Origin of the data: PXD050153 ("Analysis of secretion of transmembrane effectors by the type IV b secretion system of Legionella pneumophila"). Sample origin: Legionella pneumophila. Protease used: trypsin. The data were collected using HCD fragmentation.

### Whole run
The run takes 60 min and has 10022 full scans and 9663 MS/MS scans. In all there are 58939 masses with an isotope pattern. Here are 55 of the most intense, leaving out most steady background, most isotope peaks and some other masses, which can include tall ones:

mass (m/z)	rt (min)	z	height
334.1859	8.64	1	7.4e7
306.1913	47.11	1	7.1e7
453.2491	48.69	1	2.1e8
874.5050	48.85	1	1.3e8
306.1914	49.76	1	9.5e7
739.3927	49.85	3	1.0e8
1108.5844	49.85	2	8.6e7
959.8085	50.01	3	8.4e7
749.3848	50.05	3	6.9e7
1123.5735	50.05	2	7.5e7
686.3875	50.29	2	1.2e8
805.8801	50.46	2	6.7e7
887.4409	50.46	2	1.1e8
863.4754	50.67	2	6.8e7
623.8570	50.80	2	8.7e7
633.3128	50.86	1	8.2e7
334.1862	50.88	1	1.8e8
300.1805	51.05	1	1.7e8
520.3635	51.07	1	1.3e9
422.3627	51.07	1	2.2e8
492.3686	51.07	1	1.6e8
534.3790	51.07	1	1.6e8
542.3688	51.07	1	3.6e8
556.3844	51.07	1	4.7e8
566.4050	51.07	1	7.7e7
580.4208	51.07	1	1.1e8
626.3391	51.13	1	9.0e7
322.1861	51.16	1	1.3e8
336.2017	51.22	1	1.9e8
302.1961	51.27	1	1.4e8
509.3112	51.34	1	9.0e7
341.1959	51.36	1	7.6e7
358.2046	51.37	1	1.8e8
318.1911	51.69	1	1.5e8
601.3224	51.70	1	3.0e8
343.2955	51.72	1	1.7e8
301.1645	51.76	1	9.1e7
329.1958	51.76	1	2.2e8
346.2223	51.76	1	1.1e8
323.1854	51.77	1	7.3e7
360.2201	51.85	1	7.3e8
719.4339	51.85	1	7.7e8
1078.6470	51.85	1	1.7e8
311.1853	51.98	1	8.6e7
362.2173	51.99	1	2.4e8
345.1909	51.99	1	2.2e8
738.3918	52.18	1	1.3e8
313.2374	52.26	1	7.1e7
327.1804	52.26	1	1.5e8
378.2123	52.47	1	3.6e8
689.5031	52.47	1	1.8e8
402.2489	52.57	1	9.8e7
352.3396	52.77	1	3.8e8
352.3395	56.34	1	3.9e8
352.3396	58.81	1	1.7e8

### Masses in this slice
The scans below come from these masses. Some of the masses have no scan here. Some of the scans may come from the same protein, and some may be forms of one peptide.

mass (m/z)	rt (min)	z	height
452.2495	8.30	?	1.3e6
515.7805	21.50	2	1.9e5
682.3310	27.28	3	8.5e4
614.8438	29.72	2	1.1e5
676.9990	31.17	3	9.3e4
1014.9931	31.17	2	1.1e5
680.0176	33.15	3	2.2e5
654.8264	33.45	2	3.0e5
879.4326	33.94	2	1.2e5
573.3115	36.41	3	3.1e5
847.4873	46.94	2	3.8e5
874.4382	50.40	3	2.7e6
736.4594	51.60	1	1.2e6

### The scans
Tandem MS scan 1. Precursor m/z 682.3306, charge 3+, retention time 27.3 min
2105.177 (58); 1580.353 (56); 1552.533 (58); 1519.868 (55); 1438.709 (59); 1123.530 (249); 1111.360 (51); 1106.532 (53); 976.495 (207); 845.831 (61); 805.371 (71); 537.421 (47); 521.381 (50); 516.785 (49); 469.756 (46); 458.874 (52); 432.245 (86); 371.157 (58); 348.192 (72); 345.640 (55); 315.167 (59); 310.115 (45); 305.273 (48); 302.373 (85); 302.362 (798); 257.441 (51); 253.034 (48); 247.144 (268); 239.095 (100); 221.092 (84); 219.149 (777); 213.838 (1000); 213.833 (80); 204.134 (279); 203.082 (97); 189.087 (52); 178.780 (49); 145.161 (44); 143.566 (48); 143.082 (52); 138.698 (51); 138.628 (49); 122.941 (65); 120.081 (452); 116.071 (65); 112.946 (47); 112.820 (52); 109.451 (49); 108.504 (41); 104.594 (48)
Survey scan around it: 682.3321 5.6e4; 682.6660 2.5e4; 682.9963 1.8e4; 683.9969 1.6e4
Matched peaks: 219.149 a2, 120.081 immonium F, 204.134 y2, 247.144 b2, 1123.530 y10, 976.495 y9, 432.245 y4, 348.192 b3, 805.371 b8-H2O, 315.167 y3-H2O, 1106.532 b11-CH4SO
Best match: FVTSTGETVM(+15.99)TSQDIVEGK
How sure: 0.90
Source protein: Nitric oxide reductase subunit B (JBJ86_10705, A0AAN5PI23)

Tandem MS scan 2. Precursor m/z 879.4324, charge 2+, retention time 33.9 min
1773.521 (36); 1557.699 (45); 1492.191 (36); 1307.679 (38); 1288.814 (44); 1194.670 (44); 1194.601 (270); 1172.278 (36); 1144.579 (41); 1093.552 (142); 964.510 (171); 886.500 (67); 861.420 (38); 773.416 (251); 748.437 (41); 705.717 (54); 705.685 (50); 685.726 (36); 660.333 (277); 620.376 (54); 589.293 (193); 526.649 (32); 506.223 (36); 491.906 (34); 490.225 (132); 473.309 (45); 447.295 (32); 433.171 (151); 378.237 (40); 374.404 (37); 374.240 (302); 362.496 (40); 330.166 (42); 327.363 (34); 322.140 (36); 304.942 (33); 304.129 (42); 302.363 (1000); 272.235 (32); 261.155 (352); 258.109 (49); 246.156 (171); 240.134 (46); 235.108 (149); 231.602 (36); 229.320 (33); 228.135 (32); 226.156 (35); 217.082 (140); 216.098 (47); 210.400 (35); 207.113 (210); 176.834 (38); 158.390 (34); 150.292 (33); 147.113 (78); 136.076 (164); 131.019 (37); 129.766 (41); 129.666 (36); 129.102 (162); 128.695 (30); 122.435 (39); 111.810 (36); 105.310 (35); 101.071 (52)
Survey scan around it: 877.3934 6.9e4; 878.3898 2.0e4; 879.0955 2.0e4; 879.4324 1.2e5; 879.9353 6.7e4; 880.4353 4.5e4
Matched peaks: 261.155 y2, 374.240 y3, 1194.601 y10, 207.113 a2, 589.293 y10-NH3++, 964.510 y8, 136.076 immonium Y, 129.102 y1-H2O, 433.171 b4-H2O, 235.108 b2, 1093.552 y9, 147.113 y1, 620.376 y5, 101.071 immonium Q, 473.309 y4, 304.129 b3-H2O, 330.166 internal SEL, 748.437 y6, 1307.679 y11, 322.140 b3
Best match: AYSELTESEQFVINK
How sure: 0.99
Source protein: Nitric oxide reductase subunit B (JBJ86_10705, A0AAN5PI23)

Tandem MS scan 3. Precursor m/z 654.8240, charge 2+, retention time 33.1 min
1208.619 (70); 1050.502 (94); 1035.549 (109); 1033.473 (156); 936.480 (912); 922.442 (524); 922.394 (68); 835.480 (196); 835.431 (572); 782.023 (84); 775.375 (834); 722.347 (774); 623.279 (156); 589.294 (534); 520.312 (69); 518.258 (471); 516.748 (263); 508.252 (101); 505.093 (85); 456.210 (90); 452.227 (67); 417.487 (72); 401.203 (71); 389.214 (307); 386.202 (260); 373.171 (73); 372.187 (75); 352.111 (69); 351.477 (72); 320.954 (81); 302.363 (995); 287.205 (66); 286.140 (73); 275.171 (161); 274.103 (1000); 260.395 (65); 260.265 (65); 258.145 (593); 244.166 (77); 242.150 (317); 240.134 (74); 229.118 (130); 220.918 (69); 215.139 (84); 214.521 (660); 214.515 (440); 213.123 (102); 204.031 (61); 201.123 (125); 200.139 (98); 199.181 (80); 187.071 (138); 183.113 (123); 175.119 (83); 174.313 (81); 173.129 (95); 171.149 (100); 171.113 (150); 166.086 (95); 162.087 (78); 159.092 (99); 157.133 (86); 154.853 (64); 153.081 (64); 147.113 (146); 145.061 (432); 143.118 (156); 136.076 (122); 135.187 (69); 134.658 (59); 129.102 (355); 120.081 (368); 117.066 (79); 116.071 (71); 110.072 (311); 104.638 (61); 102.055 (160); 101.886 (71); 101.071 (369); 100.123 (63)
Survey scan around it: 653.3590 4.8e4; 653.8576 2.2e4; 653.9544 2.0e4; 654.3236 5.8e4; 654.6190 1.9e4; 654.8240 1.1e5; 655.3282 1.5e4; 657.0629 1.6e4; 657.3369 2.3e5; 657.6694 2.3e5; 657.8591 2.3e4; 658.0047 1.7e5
Matched peaks: 274.103 b3, 936.480 y8, 722.347 y6, 835.431 y7, 145.061 b2, 120.081 immonium F, 102.055 immonium E, 623.279 y5, 1035.549 y9, 508.252 y4, 456.210 b5-H2O, 175.119 y1, 117.066 a2, 373.171 b4, 286.140 internal GEV
Best match: SGEVTIVDEFGR
How sure: 0.99
Source protein: DNA-directed RNA polymerase subunit beta' (rpoC, Q5ZYP9)
Apparently also in the isolation window: SGLQFWAENQK, 2+, precursor 654.32. Ions: 147.113 y1, 258.145 b3, 275.171 y2, 386.202 b4, 389.214 y3, 518.258 y4, 589.294 y5, 775.375 y6, 922.442 y7, 1033.473 b9, 1050.502 y8

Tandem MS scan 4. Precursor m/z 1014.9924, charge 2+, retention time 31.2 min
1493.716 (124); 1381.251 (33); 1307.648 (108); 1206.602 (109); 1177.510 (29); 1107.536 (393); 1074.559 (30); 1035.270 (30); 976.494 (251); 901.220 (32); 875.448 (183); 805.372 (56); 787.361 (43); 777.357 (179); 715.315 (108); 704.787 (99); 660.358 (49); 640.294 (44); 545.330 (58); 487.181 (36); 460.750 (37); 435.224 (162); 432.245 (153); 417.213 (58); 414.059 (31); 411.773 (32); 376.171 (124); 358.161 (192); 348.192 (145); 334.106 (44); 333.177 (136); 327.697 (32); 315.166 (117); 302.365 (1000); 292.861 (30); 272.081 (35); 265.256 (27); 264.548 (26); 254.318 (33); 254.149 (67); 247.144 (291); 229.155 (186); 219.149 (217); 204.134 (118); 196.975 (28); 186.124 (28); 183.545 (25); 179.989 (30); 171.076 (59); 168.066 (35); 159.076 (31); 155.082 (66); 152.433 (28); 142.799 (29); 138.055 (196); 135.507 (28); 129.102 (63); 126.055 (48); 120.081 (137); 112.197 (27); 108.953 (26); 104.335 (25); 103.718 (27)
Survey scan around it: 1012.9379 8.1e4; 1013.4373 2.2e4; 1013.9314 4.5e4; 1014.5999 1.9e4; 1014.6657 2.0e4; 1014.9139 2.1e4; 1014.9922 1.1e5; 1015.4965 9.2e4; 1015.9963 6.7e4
Relative to scan 1, the neutral mass is about 16.00 Da lighter. Shared peaks include scan 1's b2, b3, y2, y4 and y9. Moved by the same mass: that scan's y10 to 1107.536.
Matched peaks: 1107.536 y10, 247.144 b2, 976.494 y9, 219.149 a2, 875.448 y8, 435.224 b4, 432.245 y4, 348.192 b3, 120.081 immonium F, 333.177 y3, 1493.716 y14, 204.134 y2, 315.166 y3-H2O, 1206.602 y11, 1307.648 y12, 129.102 y1-H2O, 417.213 b4-H2O, 545.330 y5, 805.372 b8-H2O, 660.358 y6, 159.076 internal TG, 186.124 y2-H2O
Best match: FVTSTGETVMTSQDIVEGK
How sure: 0.99
Source protein: Nitric oxide reductase subunit B (JBJ86_10705, A0AAN5PI23)

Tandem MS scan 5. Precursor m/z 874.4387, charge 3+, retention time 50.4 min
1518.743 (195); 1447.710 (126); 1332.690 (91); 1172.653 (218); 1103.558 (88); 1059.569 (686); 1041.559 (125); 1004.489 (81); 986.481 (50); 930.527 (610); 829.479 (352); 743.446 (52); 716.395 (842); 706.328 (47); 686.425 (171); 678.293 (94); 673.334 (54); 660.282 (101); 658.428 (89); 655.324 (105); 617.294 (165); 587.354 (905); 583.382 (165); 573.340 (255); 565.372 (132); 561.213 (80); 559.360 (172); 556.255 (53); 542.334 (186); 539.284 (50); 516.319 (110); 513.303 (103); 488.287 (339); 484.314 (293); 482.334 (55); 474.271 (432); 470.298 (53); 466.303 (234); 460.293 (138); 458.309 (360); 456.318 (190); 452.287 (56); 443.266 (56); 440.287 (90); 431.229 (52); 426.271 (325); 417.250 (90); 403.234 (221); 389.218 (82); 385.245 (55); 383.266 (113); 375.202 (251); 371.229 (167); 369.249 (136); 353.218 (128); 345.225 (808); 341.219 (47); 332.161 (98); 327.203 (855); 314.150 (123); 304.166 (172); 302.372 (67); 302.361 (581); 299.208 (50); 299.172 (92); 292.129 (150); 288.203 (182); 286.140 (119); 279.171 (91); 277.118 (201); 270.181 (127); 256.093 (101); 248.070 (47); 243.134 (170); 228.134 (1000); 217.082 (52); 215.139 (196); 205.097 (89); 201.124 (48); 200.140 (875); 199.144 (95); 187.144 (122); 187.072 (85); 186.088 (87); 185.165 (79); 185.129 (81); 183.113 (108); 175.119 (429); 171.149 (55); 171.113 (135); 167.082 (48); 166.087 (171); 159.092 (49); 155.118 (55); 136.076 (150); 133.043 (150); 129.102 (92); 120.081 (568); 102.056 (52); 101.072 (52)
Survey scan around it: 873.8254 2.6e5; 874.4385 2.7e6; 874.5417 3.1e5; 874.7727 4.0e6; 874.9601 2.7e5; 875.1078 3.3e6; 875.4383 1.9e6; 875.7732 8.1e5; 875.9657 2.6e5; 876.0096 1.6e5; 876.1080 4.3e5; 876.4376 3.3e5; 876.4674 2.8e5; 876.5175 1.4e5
Matched peaks: 228.134 b2, 587.354 y5, 200.140 a2, 327.203 b3, 716.395 y6, 345.225 y3, 1059.569 y9, 930.527 y8, 120.081 immonium F, 175.119 y1, 458.309 y4, 829.479 y7, 426.271 b4, 1172.653 y10, 215.139 internal TL, 1518.743 y13, 288.203 y2, 243.134 internal LE, 617.294 internal PSFVAD, 133.043 immonium C(cam), 171.113 internal VA, 1447.710 y12, 1041.559 y9-H2O, 314.150 internal PSF-H2O, 187.144 internal TL-CO, 286.140 internal VAD, 655.324 b6-H2O, 513.303 b5, 332.161 internal PSF, 199.144 internal VV, 1332.690 y11, 1103.558 b10, 187.072 internal AD, 1004.489 b9, 171.149 internal VV-CO, 673.334 b6, 431.229 internal PSFV, 102.056 immonium E, 986.481 b9-H2O, 299.208 a3, 248.070 internal SC(+57.02)
Best match: NIVVSC(+57.02)PSFVADC(+57.02)LETLEEIGIR
How sure: 0.99
Source protein: Ferrochelatase (hemH, Q5ZYE7)

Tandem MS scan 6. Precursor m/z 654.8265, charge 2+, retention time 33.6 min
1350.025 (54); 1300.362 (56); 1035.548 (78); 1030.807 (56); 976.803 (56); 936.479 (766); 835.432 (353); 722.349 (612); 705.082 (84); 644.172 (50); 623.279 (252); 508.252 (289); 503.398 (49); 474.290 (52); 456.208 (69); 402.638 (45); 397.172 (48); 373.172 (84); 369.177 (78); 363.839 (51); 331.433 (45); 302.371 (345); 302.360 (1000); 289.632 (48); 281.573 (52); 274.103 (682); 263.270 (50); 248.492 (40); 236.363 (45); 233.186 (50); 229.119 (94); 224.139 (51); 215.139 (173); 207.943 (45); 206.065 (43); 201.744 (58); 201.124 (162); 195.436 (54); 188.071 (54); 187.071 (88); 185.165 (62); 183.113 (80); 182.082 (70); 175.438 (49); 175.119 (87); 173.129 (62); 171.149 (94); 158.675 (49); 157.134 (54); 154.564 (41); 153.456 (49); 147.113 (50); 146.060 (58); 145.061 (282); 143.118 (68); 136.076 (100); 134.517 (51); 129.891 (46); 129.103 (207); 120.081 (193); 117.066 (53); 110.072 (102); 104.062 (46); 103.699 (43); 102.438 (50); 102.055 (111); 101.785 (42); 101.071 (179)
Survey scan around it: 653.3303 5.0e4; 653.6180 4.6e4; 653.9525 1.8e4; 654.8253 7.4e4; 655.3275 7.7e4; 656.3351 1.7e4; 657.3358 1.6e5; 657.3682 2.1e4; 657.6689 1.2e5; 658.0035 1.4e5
Same precursor as scan 3. Shared peaks include that scan's b4, y1, y4, y5, y6, y7, y8 and y9.
Matched peaks: 936.479 y8, 274.103 b3, 722.349 y6, 835.432 y7, 508.252 y4, 145.061 b2, 623.279 y5, 120.081 immonium F, 215.139 internal TI, 201.124 internal VT, 102.055 immonium E, 229.119 internal EV, 187.071 internal GE, 175.119 y1, 373.172 b4, 183.113 internal VT-H2O, 1035.548 y9, 456.208 b5-H2O, 173.129 internal VT-CO, 117.066 a2
Best match: SGEVTIVDEFGR
How sure: 0.99
Source protein: DNA-directed RNA polymerase subunit beta' (rpoC, Q5ZYP9)

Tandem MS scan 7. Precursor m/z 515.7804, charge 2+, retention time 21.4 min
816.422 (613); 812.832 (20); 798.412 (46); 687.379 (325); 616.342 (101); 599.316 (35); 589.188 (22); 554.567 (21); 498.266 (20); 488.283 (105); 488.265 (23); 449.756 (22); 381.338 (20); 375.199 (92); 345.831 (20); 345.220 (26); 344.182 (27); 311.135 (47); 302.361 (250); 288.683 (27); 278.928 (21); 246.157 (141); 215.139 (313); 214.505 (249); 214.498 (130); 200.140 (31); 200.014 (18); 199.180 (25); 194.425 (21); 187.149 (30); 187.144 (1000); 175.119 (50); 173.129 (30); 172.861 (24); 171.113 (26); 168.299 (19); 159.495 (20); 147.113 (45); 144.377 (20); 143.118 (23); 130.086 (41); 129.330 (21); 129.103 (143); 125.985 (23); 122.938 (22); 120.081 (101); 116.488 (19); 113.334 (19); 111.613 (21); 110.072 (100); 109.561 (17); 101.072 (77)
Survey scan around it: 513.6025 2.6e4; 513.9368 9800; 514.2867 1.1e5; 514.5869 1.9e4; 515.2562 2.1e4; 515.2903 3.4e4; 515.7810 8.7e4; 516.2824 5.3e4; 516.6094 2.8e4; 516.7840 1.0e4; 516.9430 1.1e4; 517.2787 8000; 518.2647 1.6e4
Matched peaks: 187.144 a2, 816.422 y7, 687.379 y6, 215.139 b2, 246.157 y2, 488.283 y4, 616.342 y5, 375.199 y3, 101.072 immonium Q, 175.119 y1, 798.412 y7-H2O, 599.316 y5-NH3, 344.182 b3
Best match: TLEAQLEAR
How sure: 0.99
Source protein: DNA-directed RNA polymerase subunit beta' (rpoC, Q5ZYP9)

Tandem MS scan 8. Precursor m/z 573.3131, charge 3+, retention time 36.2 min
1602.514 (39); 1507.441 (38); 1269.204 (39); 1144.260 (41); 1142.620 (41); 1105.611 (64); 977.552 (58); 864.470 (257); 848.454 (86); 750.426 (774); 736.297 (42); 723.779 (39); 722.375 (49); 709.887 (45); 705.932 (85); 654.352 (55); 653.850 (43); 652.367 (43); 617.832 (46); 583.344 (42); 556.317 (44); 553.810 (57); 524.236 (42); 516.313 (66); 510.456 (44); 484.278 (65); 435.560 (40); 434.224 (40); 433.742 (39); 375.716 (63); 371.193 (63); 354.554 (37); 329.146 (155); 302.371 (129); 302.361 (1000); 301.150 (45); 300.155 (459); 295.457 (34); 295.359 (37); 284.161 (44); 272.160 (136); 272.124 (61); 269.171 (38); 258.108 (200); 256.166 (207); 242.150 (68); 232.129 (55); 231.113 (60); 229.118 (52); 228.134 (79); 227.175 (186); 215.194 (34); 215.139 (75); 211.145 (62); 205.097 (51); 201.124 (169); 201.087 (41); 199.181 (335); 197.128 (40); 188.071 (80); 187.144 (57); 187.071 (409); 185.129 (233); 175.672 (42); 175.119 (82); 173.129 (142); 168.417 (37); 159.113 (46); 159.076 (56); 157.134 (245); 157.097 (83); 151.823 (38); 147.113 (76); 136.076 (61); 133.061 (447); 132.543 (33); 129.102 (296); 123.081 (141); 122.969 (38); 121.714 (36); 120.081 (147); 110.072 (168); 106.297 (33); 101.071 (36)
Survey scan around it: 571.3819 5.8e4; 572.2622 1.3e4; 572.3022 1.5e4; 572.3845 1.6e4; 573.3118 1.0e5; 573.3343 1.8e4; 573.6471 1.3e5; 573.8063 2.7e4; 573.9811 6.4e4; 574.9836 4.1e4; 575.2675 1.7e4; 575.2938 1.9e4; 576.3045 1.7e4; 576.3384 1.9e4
Matched peaks: 750.426 y6, 300.155 b3, 187.071 b2, 864.470 y7, 258.108 internal AEG, 110.072 immonium H, 329.146 internal AEGA, 272.160 a3, 175.119 y1, 242.150 internal GAL, 516.313 y4, 484.278 b5, 1105.611 y10, 371.193 internal IAEG, 375.716 y6++, 977.552 y8, 159.076 a2, 617.832 y11++, 709.887 y13++
Best match: GEIIAEGALNPHDILR
How sure: 0.99
Source protein: DNA-directed RNA polymerase subunit beta' (rpoC, Q5ZYP9)

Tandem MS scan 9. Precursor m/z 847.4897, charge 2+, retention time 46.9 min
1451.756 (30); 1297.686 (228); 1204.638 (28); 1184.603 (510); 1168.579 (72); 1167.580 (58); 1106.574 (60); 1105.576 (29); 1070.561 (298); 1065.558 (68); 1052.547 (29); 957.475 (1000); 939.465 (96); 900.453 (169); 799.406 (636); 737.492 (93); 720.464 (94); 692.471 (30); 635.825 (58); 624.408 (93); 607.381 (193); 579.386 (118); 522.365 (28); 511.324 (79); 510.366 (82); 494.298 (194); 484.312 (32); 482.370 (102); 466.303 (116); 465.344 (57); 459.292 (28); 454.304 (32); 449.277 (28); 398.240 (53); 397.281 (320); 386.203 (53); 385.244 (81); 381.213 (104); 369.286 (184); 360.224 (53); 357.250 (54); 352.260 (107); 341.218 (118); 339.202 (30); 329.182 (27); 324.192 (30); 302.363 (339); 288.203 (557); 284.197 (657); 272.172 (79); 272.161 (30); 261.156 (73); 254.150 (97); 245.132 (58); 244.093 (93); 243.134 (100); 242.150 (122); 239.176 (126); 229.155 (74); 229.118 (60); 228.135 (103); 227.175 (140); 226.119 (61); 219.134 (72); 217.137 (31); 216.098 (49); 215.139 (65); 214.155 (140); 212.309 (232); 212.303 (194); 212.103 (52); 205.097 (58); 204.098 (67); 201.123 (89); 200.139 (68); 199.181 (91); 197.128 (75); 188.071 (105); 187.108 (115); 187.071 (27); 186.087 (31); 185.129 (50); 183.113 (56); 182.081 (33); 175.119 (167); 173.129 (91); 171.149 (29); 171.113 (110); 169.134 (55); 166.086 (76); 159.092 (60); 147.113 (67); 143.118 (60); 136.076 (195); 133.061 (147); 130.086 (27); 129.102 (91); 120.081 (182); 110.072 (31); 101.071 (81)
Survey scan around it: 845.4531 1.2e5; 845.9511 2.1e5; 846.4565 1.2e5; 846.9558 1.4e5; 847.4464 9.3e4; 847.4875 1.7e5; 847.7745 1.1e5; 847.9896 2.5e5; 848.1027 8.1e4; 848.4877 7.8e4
Matched peaks: 957.475 y9, 284.197 b3, 799.406 y7, 288.203 y2, 1184.603 y11, 397.281 b4, 1070.561 y10, 1297.686 y12, 607.381 b6-NH3, 369.286 a4, 900.453 y8, 175.119 y1, 227.175 internal LL, 171.113 b2, 228.135 internal LN, 482.370 a5, 254.150 internal LGT-H2O, 939.465 y9-H2O, 720.464 b7-NH3, 624.408 b6, 737.492 b7, 199.181 internal LL-CO, 201.123 internal DI-CO, 510.366 b5, 1168.579 y11-NH3 isotope, 200.139 internal LN-CO, 229.118 internal DI, 143.118 a2, 1167.580 y11-NH3, 386.203 y3-NH3, 398.240 internal LNLG, 212.103 internal PN, 454.304 internal LLLN, 186.087 internal NA, 272.161 internal LGT, 1052.547 y10-H2O, 187.071 internal AD
Best match: GLLLLNLGTPNNADIR
How sure: 0.90
Source protein: Ferrochelatase (hemH, Q5ZYE7)
Apparently also in the isolation window: QIVTNAGYEASVVVNK, 2+, precursor 846.45. Ions: 147.113 y1, 242.150 b2, 261.156 y2, 341.218 b3, 360.224 y3, 459.292 y4, 1065.558 y10

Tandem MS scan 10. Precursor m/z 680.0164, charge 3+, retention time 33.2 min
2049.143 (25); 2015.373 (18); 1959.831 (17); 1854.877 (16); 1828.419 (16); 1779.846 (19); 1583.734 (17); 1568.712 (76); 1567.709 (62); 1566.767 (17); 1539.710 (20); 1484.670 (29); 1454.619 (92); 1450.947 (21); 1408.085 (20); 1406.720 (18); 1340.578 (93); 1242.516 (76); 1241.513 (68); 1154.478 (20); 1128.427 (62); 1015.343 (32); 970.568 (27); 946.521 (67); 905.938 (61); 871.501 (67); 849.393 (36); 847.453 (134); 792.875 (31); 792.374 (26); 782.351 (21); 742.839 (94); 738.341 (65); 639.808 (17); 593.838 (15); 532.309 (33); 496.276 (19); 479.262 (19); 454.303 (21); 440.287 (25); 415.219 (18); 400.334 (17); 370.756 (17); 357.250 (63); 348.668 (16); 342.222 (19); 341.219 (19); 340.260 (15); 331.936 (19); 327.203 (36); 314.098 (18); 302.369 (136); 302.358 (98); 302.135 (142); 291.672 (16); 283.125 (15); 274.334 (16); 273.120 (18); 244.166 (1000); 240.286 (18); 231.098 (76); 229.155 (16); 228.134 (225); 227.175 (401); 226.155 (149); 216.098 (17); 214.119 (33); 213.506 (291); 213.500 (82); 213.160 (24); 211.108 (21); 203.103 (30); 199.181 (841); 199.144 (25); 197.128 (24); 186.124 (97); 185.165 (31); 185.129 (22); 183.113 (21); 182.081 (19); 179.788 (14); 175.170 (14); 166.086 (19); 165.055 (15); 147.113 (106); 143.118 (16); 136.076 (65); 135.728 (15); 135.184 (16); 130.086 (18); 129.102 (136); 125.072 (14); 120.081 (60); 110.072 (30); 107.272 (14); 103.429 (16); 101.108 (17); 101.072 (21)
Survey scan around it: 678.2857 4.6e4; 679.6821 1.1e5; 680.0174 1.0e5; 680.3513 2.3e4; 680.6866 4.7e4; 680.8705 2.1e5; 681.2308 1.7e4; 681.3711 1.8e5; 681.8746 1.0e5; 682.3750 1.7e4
Matched peaks: 244.166 y2, 199.181 a2, 227.175 b2, 228.134 internal IN, 226.155 y2-H2O, 129.102 y1-H2O, 147.113 y1, 186.124 internal NV-CO, 742.839 y12++, 1568.712 b13 isotope, 357.250 y3, 1567.709 b13, 905.938 y15++, 327.203 internal INV, 849.393 y14++, 214.119 internal NV, 792.875 y13++ isotope, 110.072 immonium H, 1484.670 y12, 792.374 y13++, 440.287 internal IINV, 101.072 immonium Q, 454.303 b4, 1539.710 a13, 341.219 internal IIN, 130.086 y1-NH3, 101.108 immonium K, 1583.734 y13, 340.260 b3
Best match: LIINVSEDQC(+57.02)HEELIPK with an M+1 precursor
How sure: 0.99
Source protein: DNA-directed RNA polymerase subunit beta' (rpoC, Q5ZYP9)

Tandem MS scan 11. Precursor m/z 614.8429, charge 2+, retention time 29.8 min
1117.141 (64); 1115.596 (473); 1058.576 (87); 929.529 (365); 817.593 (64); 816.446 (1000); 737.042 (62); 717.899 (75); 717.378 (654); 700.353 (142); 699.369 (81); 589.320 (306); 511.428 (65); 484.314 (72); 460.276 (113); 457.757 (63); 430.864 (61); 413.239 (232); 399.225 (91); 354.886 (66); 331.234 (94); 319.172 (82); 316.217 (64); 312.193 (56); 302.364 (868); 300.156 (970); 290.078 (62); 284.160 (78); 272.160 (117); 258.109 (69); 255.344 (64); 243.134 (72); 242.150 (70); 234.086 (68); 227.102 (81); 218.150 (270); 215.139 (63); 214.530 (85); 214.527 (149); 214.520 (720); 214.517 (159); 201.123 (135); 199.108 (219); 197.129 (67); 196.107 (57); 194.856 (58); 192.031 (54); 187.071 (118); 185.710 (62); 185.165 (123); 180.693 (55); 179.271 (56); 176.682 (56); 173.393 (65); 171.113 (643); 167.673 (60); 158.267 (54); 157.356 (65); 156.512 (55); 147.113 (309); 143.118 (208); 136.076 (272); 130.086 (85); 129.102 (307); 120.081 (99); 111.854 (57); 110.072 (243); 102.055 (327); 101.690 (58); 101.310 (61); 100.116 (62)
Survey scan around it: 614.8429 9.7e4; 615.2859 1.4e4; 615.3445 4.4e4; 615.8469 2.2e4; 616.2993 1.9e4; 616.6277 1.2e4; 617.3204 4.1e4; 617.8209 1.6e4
Matched peaks: 816.446 y7, 300.156 b3, 717.378 y6, 171.113 b2, 1115.596 y10, 929.529 y8, 102.055 immonium E, 147.113 y1, 129.102 y1-H2O, 589.320 y5, 218.150 y2, 413.239 b4, 143.118 a2, 700.353 y6-NH3, 201.123 y2-NH3, 187.071 internal GE, 272.160 a3, 460.276 y4, 331.234 y3, 399.225 internal GELV, 1058.576 y9, 130.086 y1-NH3, 699.369 y6-H2O, 243.134 internal EL, 258.109 internal QE, 215.139 internal EL-CO
Best match: LGELVQEELAK
How sure: 0.99
Source protein: Nitric oxide reductase subunit B (JBJ86_10705, A0AAN5PI23)

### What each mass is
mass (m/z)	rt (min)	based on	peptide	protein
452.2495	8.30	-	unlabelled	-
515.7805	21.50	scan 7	TLEAQLEAR	rpoC
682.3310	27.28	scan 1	FVTSTGETVM(+15.99)TSQDIVEGK	Nitric oxide reductase subunit B (A0AAN5PI23)
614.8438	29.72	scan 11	LGELVQEELAK	Nitric oxide reductase subunit B (A0AAN5PI23)
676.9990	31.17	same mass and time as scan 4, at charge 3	FVTSTGETVMTSQDIVEGK	Nitric oxide reductase subunit B (A0AAN5PI23)
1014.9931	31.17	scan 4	FVTSTGETVMTSQDIVEGK	Nitric oxide reductase subunit B (A0AAN5PI23)
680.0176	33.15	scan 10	LIINVSEDQC(+57.02)HEELIPK with an M+1 precursor	rpoC
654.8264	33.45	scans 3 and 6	SGEVTIVDEFGR	rpoC
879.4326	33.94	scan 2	AYSELTESEQFVINK	Nitric oxide reductase subunit B (A0AAN5PI23)
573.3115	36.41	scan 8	GEIIAEGALNPHDILR	rpoC
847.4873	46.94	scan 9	GLLLLNLGTPNNADIR	hemH
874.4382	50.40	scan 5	NIVVSC(+57.02)PSFVADC(+57.02)LETLEEIGIR	hemH
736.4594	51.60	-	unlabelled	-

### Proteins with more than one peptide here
- Scans 1, 2, 4 and 11: 3 peptides of Nitric oxide reductase subunit B (JBJ86_10705, A0AAN5PI23). These scans cover residues 78-96, 129-139 and 145-159 of its 802 residues.
- Scans 3, 6, 7, 8 and 10: 4 peptides of DNA-directed RNA polymerase subunit beta' (rpoC, Q5ZYP9). These scans cover residues 473-481, 973-984, 1169-1185 and 1200-1215 of its 1401 residues.
- Scans 5 and 9: 2 peptides of Ferrochelatase (hemH, Q5ZYE7). These scans cover residues 4-19 and 272-294 of its 331 residues.